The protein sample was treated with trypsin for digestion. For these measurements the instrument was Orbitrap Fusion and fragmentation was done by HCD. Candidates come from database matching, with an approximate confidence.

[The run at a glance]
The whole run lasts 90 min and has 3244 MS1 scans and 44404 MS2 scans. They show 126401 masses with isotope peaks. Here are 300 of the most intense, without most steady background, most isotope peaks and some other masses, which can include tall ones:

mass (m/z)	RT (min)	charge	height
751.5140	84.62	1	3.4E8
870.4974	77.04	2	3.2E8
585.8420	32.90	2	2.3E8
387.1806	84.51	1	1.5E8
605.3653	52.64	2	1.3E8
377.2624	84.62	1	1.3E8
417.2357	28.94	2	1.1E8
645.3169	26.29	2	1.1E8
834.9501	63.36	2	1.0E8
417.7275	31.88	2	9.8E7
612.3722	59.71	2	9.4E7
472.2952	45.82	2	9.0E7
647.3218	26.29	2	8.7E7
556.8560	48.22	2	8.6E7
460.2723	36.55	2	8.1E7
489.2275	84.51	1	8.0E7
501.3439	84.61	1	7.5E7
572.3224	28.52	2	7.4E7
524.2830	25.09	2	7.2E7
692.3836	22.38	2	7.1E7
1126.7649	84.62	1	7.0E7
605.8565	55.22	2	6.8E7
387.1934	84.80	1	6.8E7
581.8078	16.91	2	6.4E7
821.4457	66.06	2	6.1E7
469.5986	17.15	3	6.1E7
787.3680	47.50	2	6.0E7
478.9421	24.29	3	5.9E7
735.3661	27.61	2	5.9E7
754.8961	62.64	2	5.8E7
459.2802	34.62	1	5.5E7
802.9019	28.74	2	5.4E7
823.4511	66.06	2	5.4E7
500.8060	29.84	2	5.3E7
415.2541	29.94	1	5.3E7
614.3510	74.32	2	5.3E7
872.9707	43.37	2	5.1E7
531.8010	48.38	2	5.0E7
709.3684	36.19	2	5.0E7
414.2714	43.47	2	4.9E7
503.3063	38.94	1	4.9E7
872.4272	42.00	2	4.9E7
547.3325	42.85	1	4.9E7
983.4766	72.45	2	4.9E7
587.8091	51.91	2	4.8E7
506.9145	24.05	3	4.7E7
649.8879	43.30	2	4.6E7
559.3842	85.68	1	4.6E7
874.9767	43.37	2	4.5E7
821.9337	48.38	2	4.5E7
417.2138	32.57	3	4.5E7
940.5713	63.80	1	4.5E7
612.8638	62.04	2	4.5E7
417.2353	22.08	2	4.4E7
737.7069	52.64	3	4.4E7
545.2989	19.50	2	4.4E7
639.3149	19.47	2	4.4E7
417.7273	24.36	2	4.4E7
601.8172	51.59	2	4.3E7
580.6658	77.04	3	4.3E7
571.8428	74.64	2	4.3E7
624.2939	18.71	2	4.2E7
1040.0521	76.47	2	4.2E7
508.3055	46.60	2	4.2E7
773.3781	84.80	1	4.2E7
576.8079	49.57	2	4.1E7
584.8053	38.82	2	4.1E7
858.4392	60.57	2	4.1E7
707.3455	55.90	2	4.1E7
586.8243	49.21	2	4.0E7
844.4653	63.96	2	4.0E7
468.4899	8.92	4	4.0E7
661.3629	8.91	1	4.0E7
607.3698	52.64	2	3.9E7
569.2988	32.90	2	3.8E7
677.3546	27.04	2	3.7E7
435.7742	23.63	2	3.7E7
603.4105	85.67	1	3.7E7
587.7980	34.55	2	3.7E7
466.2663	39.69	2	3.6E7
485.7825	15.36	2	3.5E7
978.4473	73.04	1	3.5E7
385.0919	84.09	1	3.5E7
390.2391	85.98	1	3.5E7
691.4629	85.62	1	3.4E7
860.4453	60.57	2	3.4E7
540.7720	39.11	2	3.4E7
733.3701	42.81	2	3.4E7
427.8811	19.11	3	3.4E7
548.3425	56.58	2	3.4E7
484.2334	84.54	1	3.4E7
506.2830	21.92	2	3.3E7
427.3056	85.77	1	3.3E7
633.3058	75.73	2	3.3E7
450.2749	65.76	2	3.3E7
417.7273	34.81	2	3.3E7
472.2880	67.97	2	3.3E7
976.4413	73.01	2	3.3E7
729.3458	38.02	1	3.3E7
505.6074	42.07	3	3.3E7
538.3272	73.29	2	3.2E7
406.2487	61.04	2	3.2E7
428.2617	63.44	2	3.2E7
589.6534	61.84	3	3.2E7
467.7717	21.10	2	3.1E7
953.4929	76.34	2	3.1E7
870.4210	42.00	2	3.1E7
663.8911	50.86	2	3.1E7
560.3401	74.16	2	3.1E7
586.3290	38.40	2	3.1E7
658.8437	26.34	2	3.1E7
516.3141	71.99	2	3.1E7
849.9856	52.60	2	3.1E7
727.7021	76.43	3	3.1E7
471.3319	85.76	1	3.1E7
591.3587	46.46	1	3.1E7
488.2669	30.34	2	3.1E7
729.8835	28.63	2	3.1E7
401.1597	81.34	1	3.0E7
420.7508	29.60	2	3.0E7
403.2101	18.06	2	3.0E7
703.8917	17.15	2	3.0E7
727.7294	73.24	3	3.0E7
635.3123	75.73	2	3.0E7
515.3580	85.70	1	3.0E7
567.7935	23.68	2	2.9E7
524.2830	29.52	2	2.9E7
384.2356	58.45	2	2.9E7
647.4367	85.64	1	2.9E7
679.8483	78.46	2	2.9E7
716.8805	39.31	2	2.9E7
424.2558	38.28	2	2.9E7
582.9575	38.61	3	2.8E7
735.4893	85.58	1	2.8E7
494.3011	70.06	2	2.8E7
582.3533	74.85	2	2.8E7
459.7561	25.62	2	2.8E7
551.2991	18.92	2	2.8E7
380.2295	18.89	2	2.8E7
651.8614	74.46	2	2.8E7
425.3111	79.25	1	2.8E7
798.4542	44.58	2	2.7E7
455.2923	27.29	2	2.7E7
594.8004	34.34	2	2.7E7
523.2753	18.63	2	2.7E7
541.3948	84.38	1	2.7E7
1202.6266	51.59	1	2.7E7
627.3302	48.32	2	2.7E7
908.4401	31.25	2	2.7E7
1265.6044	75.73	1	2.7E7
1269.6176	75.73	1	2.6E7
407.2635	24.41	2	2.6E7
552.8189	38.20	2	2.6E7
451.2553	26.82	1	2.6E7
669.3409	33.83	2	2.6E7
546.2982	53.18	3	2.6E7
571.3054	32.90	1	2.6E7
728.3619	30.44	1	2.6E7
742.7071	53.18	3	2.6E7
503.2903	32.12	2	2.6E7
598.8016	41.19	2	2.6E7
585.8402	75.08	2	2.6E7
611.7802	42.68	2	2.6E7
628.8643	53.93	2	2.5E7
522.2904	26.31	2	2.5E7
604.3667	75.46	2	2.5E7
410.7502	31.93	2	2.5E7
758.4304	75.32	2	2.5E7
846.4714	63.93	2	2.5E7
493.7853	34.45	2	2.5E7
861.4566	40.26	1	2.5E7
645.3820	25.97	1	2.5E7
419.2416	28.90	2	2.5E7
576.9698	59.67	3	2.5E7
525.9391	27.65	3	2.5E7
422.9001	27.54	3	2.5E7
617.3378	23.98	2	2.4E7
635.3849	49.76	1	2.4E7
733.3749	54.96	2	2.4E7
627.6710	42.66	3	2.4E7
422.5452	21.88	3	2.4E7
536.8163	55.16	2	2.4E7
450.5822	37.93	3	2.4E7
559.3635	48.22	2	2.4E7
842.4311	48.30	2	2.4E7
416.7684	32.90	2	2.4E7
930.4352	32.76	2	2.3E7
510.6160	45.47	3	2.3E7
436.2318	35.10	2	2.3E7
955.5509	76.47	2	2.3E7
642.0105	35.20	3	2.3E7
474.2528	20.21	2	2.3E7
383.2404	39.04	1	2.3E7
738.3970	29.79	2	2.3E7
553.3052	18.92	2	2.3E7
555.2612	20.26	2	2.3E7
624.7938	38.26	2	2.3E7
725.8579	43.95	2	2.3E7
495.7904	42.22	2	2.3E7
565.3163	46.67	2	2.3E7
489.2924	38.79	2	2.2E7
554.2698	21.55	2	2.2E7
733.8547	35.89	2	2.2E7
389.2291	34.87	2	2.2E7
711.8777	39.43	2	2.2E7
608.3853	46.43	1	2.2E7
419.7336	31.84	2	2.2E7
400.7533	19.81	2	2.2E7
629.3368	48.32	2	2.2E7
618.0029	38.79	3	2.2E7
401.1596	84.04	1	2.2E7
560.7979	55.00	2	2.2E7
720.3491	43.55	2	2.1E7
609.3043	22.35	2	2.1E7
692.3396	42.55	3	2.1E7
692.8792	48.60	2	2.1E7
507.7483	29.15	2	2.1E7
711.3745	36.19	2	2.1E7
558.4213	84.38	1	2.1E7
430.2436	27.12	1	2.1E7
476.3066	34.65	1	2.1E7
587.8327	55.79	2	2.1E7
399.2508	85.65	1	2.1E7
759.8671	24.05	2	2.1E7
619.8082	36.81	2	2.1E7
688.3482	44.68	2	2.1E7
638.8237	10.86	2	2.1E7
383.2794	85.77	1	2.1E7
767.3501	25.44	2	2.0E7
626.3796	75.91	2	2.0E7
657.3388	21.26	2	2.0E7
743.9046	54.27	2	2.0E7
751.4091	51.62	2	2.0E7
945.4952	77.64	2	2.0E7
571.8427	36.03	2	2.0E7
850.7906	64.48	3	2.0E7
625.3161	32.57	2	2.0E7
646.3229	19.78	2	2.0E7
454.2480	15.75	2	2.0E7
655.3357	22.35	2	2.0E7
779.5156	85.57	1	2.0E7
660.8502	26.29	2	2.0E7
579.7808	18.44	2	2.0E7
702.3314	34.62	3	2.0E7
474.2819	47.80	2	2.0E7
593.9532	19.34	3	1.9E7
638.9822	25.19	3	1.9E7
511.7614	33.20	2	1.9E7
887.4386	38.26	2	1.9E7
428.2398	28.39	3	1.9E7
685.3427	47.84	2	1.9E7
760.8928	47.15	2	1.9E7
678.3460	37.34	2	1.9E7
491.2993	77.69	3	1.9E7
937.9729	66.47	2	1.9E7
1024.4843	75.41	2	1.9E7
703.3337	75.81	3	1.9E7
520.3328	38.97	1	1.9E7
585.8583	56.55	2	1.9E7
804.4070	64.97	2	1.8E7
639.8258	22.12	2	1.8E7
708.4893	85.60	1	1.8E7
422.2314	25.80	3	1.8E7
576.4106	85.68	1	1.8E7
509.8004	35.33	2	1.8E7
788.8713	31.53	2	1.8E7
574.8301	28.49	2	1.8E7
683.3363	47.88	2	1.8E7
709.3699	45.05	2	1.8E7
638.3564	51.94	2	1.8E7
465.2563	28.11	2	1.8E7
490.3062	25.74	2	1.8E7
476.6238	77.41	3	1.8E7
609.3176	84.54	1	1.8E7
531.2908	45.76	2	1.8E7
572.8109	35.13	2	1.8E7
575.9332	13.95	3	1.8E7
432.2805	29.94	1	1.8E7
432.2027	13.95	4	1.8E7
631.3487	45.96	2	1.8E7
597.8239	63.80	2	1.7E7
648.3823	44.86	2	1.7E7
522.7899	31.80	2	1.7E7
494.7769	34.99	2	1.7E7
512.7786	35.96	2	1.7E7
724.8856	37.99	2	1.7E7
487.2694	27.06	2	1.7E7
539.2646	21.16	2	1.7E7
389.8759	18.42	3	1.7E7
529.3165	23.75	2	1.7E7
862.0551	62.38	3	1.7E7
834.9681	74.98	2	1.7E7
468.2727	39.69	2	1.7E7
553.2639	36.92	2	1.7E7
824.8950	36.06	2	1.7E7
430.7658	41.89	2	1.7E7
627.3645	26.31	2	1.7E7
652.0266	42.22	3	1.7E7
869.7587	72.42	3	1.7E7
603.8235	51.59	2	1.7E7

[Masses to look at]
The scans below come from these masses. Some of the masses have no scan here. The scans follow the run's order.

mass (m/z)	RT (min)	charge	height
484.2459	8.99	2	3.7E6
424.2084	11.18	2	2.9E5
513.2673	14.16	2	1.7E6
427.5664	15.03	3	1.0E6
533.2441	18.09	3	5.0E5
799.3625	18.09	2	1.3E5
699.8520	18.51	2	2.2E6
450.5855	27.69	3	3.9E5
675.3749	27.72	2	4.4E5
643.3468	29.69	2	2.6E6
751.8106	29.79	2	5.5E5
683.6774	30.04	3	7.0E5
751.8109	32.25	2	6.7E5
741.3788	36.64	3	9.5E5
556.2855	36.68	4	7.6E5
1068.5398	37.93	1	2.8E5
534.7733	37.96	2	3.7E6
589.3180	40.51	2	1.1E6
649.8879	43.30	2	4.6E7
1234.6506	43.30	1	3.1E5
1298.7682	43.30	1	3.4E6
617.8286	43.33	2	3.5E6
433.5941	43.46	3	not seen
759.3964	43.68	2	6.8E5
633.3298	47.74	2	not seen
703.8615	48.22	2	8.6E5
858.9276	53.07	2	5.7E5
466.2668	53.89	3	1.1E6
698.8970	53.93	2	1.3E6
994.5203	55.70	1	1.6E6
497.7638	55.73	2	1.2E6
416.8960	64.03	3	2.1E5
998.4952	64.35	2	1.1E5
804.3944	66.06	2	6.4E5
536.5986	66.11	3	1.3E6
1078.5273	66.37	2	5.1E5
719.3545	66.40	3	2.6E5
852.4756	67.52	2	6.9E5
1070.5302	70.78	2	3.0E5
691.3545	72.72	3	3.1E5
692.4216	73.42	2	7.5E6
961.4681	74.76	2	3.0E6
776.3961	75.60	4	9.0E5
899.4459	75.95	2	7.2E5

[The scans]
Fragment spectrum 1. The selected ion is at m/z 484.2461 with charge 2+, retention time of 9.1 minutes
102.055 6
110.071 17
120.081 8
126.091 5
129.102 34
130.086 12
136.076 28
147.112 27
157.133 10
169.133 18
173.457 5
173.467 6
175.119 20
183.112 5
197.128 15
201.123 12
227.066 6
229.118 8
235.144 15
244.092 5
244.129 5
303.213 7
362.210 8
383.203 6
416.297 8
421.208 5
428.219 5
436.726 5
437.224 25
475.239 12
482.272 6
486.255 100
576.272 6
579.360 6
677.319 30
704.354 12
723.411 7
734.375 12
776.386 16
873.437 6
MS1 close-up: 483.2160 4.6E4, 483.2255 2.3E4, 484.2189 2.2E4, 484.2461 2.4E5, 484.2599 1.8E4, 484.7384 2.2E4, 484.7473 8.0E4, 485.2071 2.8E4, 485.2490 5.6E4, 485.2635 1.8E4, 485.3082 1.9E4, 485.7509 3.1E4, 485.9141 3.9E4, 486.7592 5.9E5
Candidate: VYNTAEAAK as its M+1 isotope
Estimated confidence: about even, 55%
Marked peaks: immonium E (102.055), y1-H2O (129.102), y1-NH3 (130.086), immonium Y (136.076), y1 (147.112), y2-NH3 (201.123), a2 (235.144), precursor-NH3^2 (475.239), y7 (704.354)

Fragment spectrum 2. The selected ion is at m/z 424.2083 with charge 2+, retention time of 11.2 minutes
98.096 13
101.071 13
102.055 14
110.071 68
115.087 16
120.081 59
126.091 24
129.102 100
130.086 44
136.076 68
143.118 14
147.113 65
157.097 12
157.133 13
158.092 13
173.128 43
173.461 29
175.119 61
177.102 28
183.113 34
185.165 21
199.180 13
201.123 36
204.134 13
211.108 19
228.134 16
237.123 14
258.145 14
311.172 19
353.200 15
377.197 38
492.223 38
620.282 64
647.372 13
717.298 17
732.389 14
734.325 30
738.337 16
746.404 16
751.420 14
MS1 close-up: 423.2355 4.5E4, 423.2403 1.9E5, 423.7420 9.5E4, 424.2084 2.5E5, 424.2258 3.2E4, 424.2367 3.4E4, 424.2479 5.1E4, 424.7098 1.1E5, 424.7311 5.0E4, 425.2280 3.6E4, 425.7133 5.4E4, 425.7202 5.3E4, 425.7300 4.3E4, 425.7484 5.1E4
Candidate: LNGADMAR
Estimated confidence: highly likely, 85%
Marked peaks: y1-NH3 (158.092), y1 (175.119), b2-NH3 (211.108), b2 (228.134), y3 (377.197), y4 (492.223), y6 (620.282), y7-NH3 (717.298), y7 (734.325)

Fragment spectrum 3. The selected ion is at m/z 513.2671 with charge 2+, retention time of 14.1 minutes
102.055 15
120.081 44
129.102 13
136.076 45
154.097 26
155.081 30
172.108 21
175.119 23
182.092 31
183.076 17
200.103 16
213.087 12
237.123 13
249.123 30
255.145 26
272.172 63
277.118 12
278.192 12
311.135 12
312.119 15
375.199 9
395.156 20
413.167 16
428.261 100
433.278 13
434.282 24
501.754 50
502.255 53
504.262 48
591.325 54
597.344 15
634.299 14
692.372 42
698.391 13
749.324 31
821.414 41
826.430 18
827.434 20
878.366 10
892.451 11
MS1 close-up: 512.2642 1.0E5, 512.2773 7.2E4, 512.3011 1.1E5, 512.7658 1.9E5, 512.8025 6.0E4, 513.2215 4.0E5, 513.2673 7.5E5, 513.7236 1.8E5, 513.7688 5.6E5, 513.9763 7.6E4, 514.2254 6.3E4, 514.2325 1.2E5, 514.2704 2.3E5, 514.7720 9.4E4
Candidate: SGSYVLNASK
Estimated confidence: less likely, 35%
Marked peaks: y1-H2O (129.102), immonium Y (136.076), b4 (395.156), precursor-H2O^2 (504.262)

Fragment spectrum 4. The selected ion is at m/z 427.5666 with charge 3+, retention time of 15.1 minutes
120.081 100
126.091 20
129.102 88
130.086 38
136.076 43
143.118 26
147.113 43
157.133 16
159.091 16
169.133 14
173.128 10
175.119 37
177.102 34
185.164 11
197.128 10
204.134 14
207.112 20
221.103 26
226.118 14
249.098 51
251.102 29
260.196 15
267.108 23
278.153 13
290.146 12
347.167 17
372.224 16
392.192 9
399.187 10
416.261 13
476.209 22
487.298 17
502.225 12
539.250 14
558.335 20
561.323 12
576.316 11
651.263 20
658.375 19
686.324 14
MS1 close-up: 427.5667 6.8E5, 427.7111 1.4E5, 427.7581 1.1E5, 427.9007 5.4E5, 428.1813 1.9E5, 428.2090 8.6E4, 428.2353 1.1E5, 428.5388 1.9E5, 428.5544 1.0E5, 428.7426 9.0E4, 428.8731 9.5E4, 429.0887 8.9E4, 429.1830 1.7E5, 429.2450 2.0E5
Candidate: EHIDKPSDVLK
Estimated confidence: almost certain, 99%
Marked peaks: y1-H2O (129.102), y1-NH3 (130.086), y1 (147.113), b2-H2O (249.098), y2 (260.196), b2 (267.108), PSDV internal (399.187), y5 (561.323), y6 (658.375)

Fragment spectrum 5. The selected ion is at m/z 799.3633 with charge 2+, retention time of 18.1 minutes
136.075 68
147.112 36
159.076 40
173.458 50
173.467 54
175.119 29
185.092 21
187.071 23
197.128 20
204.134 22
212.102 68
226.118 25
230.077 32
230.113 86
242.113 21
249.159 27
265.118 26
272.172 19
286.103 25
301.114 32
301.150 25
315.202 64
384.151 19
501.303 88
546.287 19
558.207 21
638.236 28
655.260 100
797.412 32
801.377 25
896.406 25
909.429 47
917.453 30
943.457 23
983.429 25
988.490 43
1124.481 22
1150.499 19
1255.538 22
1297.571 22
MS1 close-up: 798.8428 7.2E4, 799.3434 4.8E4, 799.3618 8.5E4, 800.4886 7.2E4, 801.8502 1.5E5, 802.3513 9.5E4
Candidate: TGAAFSTGHIPHGC(cam)AN
Estimated confidence: highly likely, 90%
Marked peaks: b2 (159.076), y2-NH3 (187.071), b3-H2O (212.102), b3 (230.113), b4 (301.150), y5 (558.207), y6-NH3 (638.236), y6 (655.260), b10 (943.457), y11 (1150.499), y12 (1297.571)

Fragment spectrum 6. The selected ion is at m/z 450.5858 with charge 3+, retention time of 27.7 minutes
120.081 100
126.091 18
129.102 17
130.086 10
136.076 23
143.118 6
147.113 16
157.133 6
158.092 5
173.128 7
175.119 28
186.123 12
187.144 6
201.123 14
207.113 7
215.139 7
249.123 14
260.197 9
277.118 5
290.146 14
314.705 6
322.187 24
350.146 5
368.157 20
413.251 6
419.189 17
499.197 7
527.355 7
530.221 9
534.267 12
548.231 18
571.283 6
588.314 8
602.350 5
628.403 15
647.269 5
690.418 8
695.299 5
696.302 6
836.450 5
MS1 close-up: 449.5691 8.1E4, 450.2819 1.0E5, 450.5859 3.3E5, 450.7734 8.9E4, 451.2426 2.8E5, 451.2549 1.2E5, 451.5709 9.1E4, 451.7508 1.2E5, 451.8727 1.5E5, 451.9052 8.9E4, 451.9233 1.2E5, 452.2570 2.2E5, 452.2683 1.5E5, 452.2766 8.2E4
Candidate: KGNITSFNEVIK
Estimated confidence: highly likely, 95%
Marked peaks: immonium F (120.081), y1-H2O (129.102), y1-NH3 (130.086), y1 (147.113), b2 (186.123), y2 (260.197), b4 (413.251), y5 (602.350), y7 (836.450)

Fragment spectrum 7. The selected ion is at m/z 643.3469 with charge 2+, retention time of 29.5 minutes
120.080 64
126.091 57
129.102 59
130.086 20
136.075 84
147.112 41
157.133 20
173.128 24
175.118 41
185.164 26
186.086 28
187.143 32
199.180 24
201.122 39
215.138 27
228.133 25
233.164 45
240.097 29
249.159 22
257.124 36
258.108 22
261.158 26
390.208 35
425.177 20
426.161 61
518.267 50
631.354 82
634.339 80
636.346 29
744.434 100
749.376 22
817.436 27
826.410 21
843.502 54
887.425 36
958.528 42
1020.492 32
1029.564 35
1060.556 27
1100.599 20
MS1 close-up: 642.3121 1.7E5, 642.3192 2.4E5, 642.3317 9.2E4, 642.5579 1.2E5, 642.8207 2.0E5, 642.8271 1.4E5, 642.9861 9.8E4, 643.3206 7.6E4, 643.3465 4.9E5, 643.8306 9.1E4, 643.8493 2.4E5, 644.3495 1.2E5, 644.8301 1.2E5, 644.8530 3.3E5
Candidate: QGAADVLLQSQR
Estimated confidence: almost certain, 99%
Marked peaks: y1 (175.118), b2 (186.086), b3-NH3 (240.097), b3 (257.124), AAD internal (258.108), y3 (390.208), b5-H2O (425.177), b5-NH3 (426.161), y4 (518.267), y5 (631.354), precursor-H2O^2 (634.339), y6 (744.434), y7 (843.502), y8 (958.528), y9 (1029.564), y10 (1100.599)

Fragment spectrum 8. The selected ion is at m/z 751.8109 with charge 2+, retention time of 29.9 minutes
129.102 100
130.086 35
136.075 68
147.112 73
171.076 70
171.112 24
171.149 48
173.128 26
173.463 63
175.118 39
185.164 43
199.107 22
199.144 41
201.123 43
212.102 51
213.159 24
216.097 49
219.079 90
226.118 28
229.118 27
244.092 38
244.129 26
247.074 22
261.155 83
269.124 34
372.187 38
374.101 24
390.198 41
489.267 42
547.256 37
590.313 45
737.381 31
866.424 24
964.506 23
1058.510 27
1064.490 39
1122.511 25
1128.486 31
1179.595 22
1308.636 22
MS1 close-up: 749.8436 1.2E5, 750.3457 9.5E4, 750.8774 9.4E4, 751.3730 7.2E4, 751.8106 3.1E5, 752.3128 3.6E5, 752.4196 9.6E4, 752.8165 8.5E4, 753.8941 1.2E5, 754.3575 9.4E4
Candidate: DMQDM(ox)EFTVENK
Estimated confidence: almost certain, 99%
Marked peaks: y1-H2O (129.102), y1-NH3 (130.086), y1 (147.112), a2 (219.079), y2-NH3 (244.129), b2 (247.074), y2 (261.155), y3-H2O (372.187), y3 (390.198), y4 (489.267), y5 (590.313), y6 (737.381), y7 (866.424), y9-CH4SO (1064.490), y9 (1128.486)

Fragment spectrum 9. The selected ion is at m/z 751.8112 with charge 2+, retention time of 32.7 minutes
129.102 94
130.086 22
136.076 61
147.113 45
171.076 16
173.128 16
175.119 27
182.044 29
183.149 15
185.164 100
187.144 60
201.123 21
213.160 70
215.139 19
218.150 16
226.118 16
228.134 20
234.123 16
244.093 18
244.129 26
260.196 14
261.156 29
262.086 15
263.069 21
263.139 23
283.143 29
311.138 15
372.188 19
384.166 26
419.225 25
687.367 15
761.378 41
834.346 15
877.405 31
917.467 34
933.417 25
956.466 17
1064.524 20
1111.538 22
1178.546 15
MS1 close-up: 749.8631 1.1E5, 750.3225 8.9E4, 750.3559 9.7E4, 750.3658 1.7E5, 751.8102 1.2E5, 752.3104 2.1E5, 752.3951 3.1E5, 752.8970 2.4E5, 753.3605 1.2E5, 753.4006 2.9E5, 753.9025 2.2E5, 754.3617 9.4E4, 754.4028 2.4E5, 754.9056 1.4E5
Candidate: DM(ox)QDMEFTVENK
Estimated confidence: more likely than not, 70%
Alternatives: DMQDM(ox)EFTVENK, less likely, 20%
Marked peaks for the leading candidate: y1-H2O (129.102), y1-NH3 (130.086), y1 (147.113), y2-NH3 (244.129), y2 (261.156), b2 (263.069), y3-H2O (372.188)
Probably co-isolated: IVLNM(ox)GVGDAVSNAK, 2+, precursor 752.39. Ions: b2 (213.160), y2 (218.150), y4 (419.225), y8 (761.378), y10 (917.467), y12 (1178.546)

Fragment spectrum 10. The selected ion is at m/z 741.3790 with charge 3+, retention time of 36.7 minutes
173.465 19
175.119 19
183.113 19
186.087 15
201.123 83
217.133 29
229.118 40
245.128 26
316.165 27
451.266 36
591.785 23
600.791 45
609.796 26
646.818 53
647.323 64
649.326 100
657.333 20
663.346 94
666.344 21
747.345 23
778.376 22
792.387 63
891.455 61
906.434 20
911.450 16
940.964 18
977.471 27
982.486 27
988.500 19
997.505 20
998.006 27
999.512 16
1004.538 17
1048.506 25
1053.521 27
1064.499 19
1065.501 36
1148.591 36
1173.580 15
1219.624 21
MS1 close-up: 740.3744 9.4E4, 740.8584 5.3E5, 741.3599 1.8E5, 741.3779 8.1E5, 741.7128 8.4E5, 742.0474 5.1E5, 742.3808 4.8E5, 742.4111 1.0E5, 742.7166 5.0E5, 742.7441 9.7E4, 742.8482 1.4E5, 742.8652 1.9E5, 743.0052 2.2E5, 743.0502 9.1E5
Candidate: EVLGTHTHQAGSLVEPDYLR
Estimated confidence: almost certain, 99%
Marked peaks: y1 (175.119), a2 (201.123), b2 (229.118), y3 (451.266), b12-H2O^2 (600.791), b12^2 (609.796), b13-H2O^2 (657.333), y5 (663.346), b13^2 (666.344), y6 (792.387), y7 (891.455), y17^2 (940.964), y18-H2O^2 (988.500), y18^2 (997.505), y18^2 iso1 (998.006), y8 (1004.538), y10 (1148.591), y11 (1219.624)

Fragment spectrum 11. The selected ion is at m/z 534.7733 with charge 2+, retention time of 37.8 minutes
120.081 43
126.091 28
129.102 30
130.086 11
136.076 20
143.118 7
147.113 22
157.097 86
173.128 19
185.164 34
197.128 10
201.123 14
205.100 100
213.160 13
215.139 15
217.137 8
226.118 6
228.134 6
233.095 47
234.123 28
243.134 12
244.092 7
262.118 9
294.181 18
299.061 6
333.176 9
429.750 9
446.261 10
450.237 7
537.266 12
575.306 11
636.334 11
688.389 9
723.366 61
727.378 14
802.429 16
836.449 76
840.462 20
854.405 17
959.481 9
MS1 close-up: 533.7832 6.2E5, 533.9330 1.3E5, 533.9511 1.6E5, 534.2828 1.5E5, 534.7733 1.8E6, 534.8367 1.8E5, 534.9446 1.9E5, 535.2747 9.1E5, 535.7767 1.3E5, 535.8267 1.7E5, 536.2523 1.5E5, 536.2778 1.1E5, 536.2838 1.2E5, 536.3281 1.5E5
Candidate: TMISVNEFK
Estimated confidence: almost certain, 99%
Marked peaks: immonium F (120.081), y1-H2O (129.102), y1-NH3 (130.086), y1 (147.113), IS-CO internal (173.128), IS internal (201.123), a2 (205.100), b2 (233.095), NE internal (244.092), y2 (294.181), y4 (537.266), y5 (636.334), y6 (723.366), y7 (836.449)

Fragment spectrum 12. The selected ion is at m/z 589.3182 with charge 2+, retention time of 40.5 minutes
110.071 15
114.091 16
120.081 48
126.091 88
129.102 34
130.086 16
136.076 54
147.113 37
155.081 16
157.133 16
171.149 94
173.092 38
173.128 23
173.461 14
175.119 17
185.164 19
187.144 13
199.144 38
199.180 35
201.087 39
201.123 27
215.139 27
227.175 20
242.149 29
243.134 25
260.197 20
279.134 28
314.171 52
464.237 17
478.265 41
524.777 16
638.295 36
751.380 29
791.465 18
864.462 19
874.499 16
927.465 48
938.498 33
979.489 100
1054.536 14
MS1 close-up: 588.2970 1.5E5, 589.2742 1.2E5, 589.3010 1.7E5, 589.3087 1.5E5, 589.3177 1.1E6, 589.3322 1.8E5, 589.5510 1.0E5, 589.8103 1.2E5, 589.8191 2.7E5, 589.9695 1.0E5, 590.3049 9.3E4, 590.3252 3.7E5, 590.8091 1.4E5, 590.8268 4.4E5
Candidate: VVDLLCPYQK
Estimated confidence: almost certain, 99%
Marked peaks: y1-H2O (129.102), y1-NH3 (130.086), immonium Y (136.076), y1 (147.113), a2 (171.149), b2 (199.144), b3 (314.171), y5 (638.295), y6 (751.380), y7 (864.462), y8 (979.489)

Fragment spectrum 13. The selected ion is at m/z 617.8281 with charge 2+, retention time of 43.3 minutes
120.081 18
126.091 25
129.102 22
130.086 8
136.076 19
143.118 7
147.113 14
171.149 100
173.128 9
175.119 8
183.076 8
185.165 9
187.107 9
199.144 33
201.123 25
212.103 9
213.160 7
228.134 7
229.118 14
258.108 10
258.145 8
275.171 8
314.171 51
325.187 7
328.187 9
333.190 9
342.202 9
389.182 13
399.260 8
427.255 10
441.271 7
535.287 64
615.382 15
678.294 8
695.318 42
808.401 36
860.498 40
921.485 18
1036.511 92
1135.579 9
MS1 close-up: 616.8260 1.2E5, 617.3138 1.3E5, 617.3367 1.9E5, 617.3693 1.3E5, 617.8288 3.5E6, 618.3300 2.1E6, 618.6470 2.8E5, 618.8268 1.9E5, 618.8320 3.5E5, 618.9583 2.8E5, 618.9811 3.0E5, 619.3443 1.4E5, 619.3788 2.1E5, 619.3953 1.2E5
Compared with scan 12, the neutral mass is about 57.02 Da heavier. The peaks in common include scan 12's b2, b3 and y1. Shifted by that mass: scan 12's y5 to 695.318, y6 to 808.401, y7 to 921.485, y8 to 1036.511.
Candidate: VVDLLC(cam)PYQK
Estimated confidence: almost certain, 99%
Marked peaks: y1-H2O (129.102), y1-NH3 (130.086), immonium Y (136.076), y1 (147.113), a2 (171.149), b2 (199.144), DL-CO internal (201.123), DL internal (229.118), y2-NH3 (258.145), y2 (275.171), b3 (314.171), VDL internal (328.187), DLL internal (342.202), PYQ internal (389.182), a4 (399.260), b4 (427.255), VDLL internal (441.271), y4 (535.287), y5-NH3 (678.294), y5 (695.318), y6 (808.401), y7 (921.485), y8 (1036.511), y9 (1135.579)

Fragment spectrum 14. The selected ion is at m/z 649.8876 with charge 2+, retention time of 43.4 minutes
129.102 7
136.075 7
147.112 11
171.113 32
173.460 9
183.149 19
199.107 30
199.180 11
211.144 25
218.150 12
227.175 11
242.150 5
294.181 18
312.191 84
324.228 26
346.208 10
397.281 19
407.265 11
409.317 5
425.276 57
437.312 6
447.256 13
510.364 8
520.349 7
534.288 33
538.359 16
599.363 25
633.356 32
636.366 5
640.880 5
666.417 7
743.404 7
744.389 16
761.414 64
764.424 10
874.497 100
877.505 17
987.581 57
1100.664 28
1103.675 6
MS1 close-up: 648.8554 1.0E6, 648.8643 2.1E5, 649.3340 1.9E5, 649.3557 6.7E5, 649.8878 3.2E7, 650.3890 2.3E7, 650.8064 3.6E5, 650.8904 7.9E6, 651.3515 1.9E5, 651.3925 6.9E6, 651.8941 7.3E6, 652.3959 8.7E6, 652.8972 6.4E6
Candidate: TPLLIQVSTGAAK
Estimated confidence: almost certain, 99%
Marked peaks: y1-H2O (129.102), y1 (147.112), a2 (171.113), PL-CO internal (183.149), b2 (199.107), LL-CO internal (199.180), PL internal (211.144), y2 (218.150), LL internal (227.175), IQ internal (242.150), b3-H2O (294.181), b3 (312.191), PLL internal (324.228), y4 (346.208), a4 (397.281), b4-H2O (407.265), b4 (425.276), PLLI internal (437.312), y5 (447.256), a5 (510.364), b5-H2O (520.349), y6 (534.288), b5 (538.359), y12^2 (599.363), y7 (633.356), precursor-H2O^2 (640.880), b6 (666.417), y8-H2O (743.404), y8-NH3 (744.389), y8 (761.414), y9 (874.497), y10 (987.581), y11 (1100.664)

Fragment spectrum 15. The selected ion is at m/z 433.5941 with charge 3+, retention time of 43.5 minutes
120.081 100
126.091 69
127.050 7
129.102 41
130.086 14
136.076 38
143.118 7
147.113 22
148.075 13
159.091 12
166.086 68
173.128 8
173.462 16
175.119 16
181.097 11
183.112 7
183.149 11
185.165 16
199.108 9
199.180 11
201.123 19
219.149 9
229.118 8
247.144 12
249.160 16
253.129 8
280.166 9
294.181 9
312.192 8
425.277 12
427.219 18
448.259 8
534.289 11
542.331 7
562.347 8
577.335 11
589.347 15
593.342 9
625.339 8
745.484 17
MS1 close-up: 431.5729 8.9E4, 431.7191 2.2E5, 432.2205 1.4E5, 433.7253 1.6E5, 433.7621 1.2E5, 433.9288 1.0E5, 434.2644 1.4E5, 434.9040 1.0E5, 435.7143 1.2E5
The same neutral mass as scan 14, in a different charge state and at about the same time. Recurring here: that scan's b2, b3, b4, y1 and y6.
Candidate: TPLLIQVSTGAAK
Estimated confidence: highly likely, 90%
Marked peaks: y1-H2O (129.102), y1-NH3 (130.086), y1 (147.113), b2-H2O (181.097), b2 (199.108), y2-NH3 (201.123), b3-H2O (294.181), b3 (312.192), b4 (425.277), y6 (534.289)

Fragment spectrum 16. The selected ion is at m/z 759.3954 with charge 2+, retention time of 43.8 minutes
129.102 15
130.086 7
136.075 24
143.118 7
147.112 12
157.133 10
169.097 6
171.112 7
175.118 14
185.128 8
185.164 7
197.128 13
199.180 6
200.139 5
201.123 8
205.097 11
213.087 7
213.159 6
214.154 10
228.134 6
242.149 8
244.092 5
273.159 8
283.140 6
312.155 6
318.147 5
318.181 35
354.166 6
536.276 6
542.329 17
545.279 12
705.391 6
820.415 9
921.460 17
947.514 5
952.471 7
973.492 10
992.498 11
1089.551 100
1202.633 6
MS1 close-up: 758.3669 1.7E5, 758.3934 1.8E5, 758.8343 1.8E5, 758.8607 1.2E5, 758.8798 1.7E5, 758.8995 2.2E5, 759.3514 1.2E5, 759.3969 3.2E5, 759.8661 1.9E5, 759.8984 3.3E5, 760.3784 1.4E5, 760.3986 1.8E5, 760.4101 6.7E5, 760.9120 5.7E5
Candidate: QIEAELEYPGQIK
Estimated confidence: highly likely, 90%
Marked peaks: y1-H2O (129.102), y1-NH3 (130.086), immonium Y (136.075), y1 (147.112), a2 (214.154), b2 (242.149), b3-NH3 (354.166), y5 (542.329), y6 (705.391), y8 (947.514)

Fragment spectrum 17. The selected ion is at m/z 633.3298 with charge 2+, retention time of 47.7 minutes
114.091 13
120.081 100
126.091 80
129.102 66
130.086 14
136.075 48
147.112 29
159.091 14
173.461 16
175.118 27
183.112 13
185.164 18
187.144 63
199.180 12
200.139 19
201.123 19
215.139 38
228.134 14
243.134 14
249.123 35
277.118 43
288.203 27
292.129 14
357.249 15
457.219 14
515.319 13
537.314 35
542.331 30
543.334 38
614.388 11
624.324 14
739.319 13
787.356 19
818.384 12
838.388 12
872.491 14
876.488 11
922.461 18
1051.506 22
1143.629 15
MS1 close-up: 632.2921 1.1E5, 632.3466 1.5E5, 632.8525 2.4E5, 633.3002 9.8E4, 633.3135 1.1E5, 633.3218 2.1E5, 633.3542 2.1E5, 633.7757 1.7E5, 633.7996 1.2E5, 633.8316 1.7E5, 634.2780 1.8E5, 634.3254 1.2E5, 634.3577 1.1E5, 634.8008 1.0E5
Candidate: QNFDFVGTPIK
Estimated confidence: almost certain, 99%
Marked peaks: immonium F (120.081), y1-H2O (129.102), y1-NH3 (130.086), y1 (147.112), y3 (357.249), y5 (515.319), y6 (614.388), precursor-H2O^2 (624.324), y8 (876.488)

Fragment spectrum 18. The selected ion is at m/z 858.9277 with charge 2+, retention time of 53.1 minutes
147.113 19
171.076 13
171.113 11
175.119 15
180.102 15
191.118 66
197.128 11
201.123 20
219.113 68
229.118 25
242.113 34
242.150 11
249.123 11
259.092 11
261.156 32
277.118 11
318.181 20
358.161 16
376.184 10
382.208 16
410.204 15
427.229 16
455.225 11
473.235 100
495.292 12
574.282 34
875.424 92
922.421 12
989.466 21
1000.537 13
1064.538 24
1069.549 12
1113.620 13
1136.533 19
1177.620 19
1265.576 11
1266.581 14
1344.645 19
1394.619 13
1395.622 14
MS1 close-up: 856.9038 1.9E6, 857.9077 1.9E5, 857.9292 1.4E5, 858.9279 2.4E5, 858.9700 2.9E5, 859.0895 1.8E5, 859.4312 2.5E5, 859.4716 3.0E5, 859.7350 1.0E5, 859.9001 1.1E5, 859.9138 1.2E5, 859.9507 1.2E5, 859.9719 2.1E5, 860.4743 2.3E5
Candidate: STALGSMANYITTTSAK
Estimated confidence: about even, 60%
Marked peaks: y1 (147.113), b2-H2O (171.076), y2-NH3 (201.123), b3-H2O (242.113), y10 (1069.549), y13 (1344.645), b14-NH3 (1395.622)
Probably co-isolated: LGANAILGVSM(ox)ATAAAAAK, 2+, precursor 858.97. Ions: b2 (171.113), b3 (242.150), b5 (427.229), y12 (1064.538), y13 (1177.620)

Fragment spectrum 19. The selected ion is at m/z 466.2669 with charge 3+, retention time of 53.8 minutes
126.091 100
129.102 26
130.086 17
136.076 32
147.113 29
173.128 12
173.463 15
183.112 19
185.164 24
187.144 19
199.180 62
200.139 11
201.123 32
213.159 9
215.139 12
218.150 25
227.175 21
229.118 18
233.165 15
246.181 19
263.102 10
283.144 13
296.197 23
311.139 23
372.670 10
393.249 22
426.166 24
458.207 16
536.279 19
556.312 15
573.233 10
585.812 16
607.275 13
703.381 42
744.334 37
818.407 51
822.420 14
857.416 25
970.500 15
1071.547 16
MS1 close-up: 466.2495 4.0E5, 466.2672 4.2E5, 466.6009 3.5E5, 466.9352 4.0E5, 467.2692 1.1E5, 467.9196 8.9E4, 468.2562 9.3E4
Candidate: ILVTLLHEMEAK
Estimated confidence: almost certain, 99%
Marked peaks: y1-H2O (129.102), y1-NH3 (130.086), y1 (147.113), a2 (199.180), y2-H2O (200.139), y2-NH3 (201.123), y2 (218.150), b2 (227.175), y6^2 (372.670), y9^2 (536.279), y10^2 (585.812), y5 (607.275), y6 (744.334), y7 (857.416), y8 (970.500), y9 (1071.547)

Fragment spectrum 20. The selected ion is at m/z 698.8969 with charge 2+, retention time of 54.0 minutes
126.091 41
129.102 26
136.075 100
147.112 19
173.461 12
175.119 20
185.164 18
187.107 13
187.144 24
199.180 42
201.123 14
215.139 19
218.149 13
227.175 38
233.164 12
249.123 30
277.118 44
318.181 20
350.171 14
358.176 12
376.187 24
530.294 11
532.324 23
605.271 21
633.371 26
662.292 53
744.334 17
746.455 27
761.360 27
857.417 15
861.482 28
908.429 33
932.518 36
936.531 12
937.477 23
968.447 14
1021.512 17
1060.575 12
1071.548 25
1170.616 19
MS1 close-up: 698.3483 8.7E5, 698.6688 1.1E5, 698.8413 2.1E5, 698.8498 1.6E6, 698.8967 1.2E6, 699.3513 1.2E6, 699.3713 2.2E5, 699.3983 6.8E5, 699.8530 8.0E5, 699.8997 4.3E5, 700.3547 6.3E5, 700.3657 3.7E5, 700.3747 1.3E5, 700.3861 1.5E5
Same neutral mass as scan 19, in a different charge state and at about the same time. Shared peaks include scan 19's b2, y1, y2, y6, y7 and y9.
Candidate: ILVTLLHEMEAK
Estimated confidence: almost certain, 99%
Marked peaks: y1-H2O (129.102), y1 (147.112), a2 (199.180), y2-NH3 (201.123), y2 (218.149), b2 (227.175), y6 (744.334), y7 (857.417), y9 (1071.548), y10 (1170.616)

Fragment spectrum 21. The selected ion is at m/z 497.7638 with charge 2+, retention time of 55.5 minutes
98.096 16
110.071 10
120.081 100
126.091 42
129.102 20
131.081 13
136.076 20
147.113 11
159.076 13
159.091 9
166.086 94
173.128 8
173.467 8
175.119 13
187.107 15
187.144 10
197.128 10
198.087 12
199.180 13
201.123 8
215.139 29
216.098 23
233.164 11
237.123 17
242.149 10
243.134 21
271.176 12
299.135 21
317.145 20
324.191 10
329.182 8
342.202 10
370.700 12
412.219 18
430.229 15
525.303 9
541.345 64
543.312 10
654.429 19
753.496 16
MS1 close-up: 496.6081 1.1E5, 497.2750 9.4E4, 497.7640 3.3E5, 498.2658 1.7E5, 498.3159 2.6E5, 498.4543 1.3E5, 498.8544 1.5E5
Candidate: TNTILQSAF
Estimated confidence: almost certain, 99%
Marked peaks: immonium F (120.081), SA-CO internal (131.081), SA internal (159.076), y1 (166.086), TI-CO internal (187.144), TI-H2O internal (197.128), b2-H2O (198.087), TI internal (215.139), b2 (216.098), y2 (237.123), LQ internal (242.149), b3-H2O (299.135), b3 (317.145), NTI internal (329.182), b4-H2O (412.219), b4 (430.229), b5-H2O (525.303), b5 (543.312)

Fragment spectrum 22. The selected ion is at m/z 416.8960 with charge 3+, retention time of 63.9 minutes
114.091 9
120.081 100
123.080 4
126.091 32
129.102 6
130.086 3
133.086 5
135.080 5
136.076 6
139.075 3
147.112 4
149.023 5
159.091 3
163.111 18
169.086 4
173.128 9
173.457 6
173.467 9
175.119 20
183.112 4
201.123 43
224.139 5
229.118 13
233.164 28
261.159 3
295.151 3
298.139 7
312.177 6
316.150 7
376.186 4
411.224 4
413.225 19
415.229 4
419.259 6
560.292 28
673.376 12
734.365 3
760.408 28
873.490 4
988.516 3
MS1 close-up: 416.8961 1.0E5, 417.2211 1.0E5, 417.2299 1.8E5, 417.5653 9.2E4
Candidate: FLDLSLFTHR
Estimated confidence: almost certain, 99%
Marked peaks: immonium F (120.081), LS-CO internal (173.128), y1 (175.119), LS-H2O internal (183.112), LS internal (201.123), LD internal (229.118), a2 (233.164), b2 (261.159), y2-NH3 (295.151), DLS-H2O internal (298.139), y2 (312.177), DLS internal (316.150), b3 (376.186), precursor-NH3^3 (411.224), y3 (413.225), y4 (560.292), y5 (673.376), y6 (760.408), y7 (873.490), y8 (988.516)

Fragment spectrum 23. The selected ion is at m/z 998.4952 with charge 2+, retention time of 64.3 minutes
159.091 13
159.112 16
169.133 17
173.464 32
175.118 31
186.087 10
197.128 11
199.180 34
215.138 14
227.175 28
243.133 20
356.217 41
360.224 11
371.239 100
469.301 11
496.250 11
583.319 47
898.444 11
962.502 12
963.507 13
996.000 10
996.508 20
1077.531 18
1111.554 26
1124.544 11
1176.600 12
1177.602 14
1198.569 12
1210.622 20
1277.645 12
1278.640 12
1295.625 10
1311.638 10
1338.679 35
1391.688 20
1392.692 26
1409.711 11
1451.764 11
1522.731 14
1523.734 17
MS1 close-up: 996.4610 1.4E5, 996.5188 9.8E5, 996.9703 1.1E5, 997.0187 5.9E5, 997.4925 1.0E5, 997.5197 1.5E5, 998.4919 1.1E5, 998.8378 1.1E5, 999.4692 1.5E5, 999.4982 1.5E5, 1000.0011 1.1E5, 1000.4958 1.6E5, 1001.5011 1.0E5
Candidate: GQETELGAVNVMTGIYTGR
Estimated confidence: highly likely, 90%
Marked peaks: y1 (175.118), b2 (186.087), y4 (496.250), y8 (898.444), y10 (1111.554), y11 (1210.622), y13 (1338.679), y14 (1451.764)

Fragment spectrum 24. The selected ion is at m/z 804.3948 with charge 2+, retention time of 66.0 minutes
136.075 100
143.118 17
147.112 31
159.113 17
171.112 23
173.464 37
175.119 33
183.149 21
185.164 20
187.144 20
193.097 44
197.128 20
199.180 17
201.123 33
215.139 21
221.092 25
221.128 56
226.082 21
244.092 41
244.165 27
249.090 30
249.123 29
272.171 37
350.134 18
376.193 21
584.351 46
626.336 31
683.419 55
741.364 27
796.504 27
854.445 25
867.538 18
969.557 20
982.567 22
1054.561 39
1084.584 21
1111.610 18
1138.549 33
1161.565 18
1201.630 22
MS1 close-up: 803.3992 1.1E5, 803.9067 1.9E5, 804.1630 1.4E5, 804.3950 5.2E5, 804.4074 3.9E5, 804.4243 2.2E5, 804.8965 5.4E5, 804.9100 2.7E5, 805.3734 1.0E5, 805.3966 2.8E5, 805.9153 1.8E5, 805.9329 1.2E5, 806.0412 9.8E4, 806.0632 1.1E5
Candidate: ENYFSLLDHLGSGR
Estimated confidence: almost certain, 99%
Marked peaks: immonium Y (136.075), y1 (175.119), b2-H2O (226.082), b2 (244.092), y4 (376.193), y6 (626.336), y7 (741.364), y8 (854.445), y10 (1054.561), y11 (1201.630)
Probably co-isolated: GYEFEDAIVGGVVPR, 2+, precursor 804.41. Ions: b2 (221.092), y2 (272.171), b3 (350.134), y6 (584.351), y7 (683.419), y8 (796.504), y9 (867.538), y10 (982.567), y11 (1111.610)

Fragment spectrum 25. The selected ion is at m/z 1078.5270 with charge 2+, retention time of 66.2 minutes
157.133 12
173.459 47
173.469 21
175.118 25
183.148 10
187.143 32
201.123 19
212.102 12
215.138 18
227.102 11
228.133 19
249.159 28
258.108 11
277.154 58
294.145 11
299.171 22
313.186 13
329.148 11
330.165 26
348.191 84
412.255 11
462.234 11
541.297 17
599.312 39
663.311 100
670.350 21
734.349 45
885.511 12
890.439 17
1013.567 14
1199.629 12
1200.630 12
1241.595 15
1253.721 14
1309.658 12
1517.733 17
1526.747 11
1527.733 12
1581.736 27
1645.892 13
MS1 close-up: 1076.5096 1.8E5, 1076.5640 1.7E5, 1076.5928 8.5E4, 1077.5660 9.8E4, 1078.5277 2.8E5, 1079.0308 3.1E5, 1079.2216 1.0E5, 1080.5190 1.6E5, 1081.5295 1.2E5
Candidate: LYAINPENGFFGVAPGTNM(ox)K
Estimated confidence: highly likely, 90%
Marked peaks: NP internal (212.102), PE internal (227.102), IN internal (228.133), a2 (249.159), b2 (277.154), y2 (294.145), AIN internal (299.171), b3 (348.191), YAIN internal (462.234), y6-CH4SO (599.312), y6 (663.311), y7-CH4SO (670.350), y7 (734.349), y9 (890.439), y12 (1241.595), y15-CH4SO (1517.733), y15 (1581.736)

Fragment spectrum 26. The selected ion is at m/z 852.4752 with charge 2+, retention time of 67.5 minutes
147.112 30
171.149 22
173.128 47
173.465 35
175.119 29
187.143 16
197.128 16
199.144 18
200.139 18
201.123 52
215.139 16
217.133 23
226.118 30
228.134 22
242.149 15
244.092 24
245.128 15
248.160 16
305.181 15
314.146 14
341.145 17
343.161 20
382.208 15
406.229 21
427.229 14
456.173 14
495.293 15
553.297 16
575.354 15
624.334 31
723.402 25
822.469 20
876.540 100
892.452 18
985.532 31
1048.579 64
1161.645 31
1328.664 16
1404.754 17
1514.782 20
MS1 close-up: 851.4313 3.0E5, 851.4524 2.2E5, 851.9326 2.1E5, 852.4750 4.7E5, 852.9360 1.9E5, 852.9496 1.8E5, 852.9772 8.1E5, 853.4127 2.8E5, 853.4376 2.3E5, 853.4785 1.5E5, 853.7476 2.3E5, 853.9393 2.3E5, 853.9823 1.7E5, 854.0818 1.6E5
Candidate: TVVDQIGDPLQHLLR
Estimated confidence: highly likely, 90%
Marked peaks: a2 (173.128), y1 (175.119), b2 (201.123), VDQ internal (343.161), y7 (876.540), y9 (1048.579), y12 (1404.754)
Probably co-isolated: FPQDDLYVVAFTGTK, 2+, precursor 850.93. Ions: y1 (147.112), b2 (245.128), y2 (248.160), y3 (305.181), y4 (406.229), y5 (553.297), y6 (624.334), y7 (723.402), y8 (822.469), y9 (985.532), y12 (1328.664)

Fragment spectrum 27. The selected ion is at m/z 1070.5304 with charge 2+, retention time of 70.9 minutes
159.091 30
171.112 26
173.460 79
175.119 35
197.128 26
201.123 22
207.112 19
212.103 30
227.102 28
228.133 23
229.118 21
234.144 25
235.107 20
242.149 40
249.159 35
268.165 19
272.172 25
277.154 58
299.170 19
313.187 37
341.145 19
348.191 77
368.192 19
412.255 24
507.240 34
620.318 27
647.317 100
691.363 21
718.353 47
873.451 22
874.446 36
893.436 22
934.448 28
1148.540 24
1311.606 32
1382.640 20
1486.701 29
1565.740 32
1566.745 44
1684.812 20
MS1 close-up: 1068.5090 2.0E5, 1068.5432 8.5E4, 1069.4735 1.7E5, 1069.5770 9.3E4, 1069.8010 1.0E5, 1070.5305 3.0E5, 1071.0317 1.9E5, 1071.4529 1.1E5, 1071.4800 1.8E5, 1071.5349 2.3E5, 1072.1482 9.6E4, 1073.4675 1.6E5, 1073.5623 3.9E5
Against scan 25, this peptide measures about 15.99 Da lighter. The peaks in common include that scan's b2 and b3. Shifted by that mass: that scan's y6 to 647.317, y7 to 718.353, y9 to 874.446, y15 to 1565.740.
Candidate: LYAINPENGFFGVAPGTNMK
Estimated confidence: highly likely, 90%
Marked peaks: GVA internal (228.133), a2 (249.159), VAP internal (268.165), b2 (277.154), AIN internal (299.170), NPE internal (341.145), b3 (348.191), y6 (647.317), y7 (718.353), y9 (874.446), y15 (1565.740), y15 iso1 (1566.745)

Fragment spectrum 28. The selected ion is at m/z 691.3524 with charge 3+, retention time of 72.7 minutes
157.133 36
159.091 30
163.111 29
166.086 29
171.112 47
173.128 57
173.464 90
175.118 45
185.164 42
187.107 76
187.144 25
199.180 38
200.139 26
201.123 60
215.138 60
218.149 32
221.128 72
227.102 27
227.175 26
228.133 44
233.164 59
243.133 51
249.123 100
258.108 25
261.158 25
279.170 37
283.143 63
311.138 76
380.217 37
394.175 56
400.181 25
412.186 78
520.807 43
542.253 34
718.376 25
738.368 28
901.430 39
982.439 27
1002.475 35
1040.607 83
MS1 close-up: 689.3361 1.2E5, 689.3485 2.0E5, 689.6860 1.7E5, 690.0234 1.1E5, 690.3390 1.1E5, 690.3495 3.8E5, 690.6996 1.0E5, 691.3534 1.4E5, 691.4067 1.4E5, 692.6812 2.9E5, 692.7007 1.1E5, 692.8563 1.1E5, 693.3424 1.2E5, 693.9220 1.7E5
Candidate: FLGDSVVLANADDYEEALK as its M+3 isotope
Estimated confidence: about even, 55%
Marked peaks: a2 (233.164), b2 (261.158), b7 (718.376), y8 (982.439)

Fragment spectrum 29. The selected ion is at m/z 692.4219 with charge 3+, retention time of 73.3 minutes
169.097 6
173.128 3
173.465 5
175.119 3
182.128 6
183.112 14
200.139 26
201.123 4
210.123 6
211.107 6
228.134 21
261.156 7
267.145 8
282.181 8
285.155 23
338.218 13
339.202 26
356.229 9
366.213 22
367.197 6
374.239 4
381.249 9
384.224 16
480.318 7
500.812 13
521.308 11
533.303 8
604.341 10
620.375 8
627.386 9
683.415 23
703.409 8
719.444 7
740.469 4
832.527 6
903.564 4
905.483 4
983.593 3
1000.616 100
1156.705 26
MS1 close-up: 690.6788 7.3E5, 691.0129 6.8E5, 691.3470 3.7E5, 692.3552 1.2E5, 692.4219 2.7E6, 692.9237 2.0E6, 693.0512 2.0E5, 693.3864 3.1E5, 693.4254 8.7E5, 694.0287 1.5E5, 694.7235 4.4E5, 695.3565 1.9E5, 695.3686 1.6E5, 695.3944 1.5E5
Candidate: no reliable match
A peptide near this m/z would explain some peaks: QVGVPAIVVFLNK, 2+, precursor 692.42. Ions: b2 (228.134), y2 (261.156), b3 (285.155), y3 (374.239), b4 (384.224), y4 (521.308), y5 (620.375), y6 (719.444), y7 (832.527), y8 (903.564), y9 (1000.616), y11 (1156.705)

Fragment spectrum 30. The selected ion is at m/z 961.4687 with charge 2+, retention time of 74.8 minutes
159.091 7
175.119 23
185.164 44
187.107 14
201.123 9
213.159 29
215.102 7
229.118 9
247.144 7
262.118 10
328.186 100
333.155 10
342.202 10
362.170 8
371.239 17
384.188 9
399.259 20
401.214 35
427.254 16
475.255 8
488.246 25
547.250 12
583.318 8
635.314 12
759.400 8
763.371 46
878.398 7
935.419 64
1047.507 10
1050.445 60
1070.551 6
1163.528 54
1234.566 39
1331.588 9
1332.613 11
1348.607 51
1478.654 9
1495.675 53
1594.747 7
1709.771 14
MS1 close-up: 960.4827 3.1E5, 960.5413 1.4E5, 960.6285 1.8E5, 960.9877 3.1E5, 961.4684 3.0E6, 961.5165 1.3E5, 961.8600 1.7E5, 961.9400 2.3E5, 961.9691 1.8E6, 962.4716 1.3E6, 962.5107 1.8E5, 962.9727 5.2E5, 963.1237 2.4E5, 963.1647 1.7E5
Candidate: VVDIFNALDGDGAFSPER
Estimated confidence: almost certain, 99%
Marked peaks: y1 (175.119), VD-CO internal (187.107), DI-CO internal (201.123), VD internal (215.102), DI internal (229.118), FN internal (262.118), VDI internal (328.186), FNA internal (333.155), y3-NH3 (384.188), a4 (399.259), y3 (401.214), b4 (427.254), VDIF internal (475.255), y4 (488.246), y5 (635.314), b7 (759.400), y7 (763.371), y8 (878.398), y9 (935.419), y10 (1050.445), y11 (1163.528), y12 (1234.566), y13-NH3 (1331.588), y13 (1348.607), y14-NH3 (1478.654), y14 (1495.675)

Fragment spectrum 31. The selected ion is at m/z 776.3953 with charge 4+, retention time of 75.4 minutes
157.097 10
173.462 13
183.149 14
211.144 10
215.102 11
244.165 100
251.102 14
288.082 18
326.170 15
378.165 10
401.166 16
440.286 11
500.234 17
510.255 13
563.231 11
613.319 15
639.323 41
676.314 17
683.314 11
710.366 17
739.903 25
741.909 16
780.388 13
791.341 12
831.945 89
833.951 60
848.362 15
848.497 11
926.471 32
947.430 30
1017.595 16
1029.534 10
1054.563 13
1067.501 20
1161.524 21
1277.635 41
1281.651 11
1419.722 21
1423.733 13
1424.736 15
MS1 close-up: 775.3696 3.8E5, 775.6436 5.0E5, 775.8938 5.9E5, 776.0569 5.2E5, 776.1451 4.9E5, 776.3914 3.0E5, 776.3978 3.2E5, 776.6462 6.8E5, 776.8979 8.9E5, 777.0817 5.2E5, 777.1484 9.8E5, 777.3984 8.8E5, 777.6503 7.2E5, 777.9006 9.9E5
Candidate: GVQM(ox)MLDGVVDYLPSPLDVKPYVAHDPK as its M+3 isotope
Estimated confidence: about even, 45%
Alternatives: GVQMM(ox)LDGVVDYLPSPLDVKPYVAHDPK as its M+3 isotope, about even, 45%
Marked peaks for the leading candidate: b2 (157.097), LP-CO internal (183.149), LP internal (211.144), VD internal (215.102), y2 (244.165), PLD internal (326.170), VDY internal (378.165), PSPLD internal (510.255), b5 (563.231), b6 (676.314), PYVAHD internal (683.314), y13^2 (739.903), b7 (791.341), y15^2 (831.945), b8 (848.362), y8 (926.471), b9 (947.430), y9 (1054.563), b11 (1161.524)

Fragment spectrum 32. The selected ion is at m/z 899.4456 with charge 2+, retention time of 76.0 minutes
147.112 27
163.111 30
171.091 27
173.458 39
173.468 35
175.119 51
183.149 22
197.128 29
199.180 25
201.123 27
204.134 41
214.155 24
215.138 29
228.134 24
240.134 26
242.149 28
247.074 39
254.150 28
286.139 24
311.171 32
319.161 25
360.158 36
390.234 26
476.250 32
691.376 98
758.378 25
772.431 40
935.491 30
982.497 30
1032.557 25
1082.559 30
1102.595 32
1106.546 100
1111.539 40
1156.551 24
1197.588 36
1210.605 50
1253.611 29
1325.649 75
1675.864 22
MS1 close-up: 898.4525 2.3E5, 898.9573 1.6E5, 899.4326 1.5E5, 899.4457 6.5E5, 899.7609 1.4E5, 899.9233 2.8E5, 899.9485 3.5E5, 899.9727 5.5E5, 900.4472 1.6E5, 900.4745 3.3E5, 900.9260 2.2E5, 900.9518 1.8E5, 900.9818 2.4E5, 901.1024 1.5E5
Candidate: MDILGADFYGAVEQIR
Estimated confidence: almost certain, 99%
Marked peaks: y1 (175.119), GAV internal (228.134), LGA internal (242.149), b2 (247.074), b3 (360.158), y7 (772.431), y8 (935.491), y9 (1082.559), y10 (1197.588), y12 (1325.649)

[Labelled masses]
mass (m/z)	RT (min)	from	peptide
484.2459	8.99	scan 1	VYNTAEAAK as its M+1 isotope (uncertain)
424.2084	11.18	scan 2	LNGADMAR
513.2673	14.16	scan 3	SGSYVLNASK (only a guess)
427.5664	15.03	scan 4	EHIDKPSDVLK
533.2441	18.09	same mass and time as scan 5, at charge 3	TGAAFSTGHIPHGC(cam)AN
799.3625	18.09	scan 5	TGAAFSTGHIPHGC(cam)AN
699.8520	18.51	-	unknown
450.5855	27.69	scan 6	KGNITSFNEVIK
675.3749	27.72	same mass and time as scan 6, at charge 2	KGNITSFNEVIK
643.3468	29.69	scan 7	QGAADVLLQSQR
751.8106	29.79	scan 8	DMQDM(ox)EFTVENK
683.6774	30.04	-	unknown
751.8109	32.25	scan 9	DM(ox)QDMEFTVENK (site uncertain)
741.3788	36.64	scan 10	EVLGTHTHQAGSLVEPDYLR
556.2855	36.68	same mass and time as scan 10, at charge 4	EVLGTHTHQAGSLVEPDYLR
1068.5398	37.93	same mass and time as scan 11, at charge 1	TMISVNEFK
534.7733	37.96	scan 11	TMISVNEFK
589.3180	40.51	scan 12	VVDLLCPYQK
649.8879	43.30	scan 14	TPLLIQVSTGAAK
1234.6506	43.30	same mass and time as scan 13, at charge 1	VVDLLC(cam)PYQK
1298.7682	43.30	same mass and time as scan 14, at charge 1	TPLLIQVSTGAAK
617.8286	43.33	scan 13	VVDLLC(cam)PYQK
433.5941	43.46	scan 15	TPLLIQVSTGAAK
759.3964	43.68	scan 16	QIEAELEYPGQIK
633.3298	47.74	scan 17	QNFDFVGTPIK
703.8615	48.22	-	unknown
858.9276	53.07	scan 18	STALGSMANYITTTSAK (uncertain)
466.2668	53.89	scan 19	ILVTLLHEMEAK
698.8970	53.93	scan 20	ILVTLLHEMEAK
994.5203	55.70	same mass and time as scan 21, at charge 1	TNTILQSAF
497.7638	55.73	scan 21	TNTILQSAF
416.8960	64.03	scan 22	FLDLSLFTHR
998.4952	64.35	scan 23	GQETELGAVNVMTGIYTGR
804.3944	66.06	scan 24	ENYFSLLDHLGSGR
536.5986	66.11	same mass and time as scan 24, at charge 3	ENYFSLLDHLGSGR
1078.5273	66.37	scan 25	LYAINPENGFFGVAPGTNM(ox)K
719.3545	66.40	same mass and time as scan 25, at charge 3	LYAINPENGFFGVAPGTNM(ox)K
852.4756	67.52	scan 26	TVVDQIGDPLQHLLR
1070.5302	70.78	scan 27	LYAINPENGFFGVAPGTNMK
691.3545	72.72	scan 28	FLGDSVVLANADDYEEALK as its M+3 isotope (uncertain)
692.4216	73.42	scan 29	likely a PEG-type polymer or detergent, one of a series with steps of C2H4O
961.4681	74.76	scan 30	VVDIFNALDGDGAFSPER
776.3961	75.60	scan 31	GVQM(ox)MLDGVVDYLPSPLDVKPYVAHDPK as its M+3 isotope (site uncertain)
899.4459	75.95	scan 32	MDILGADFYGAVEQIR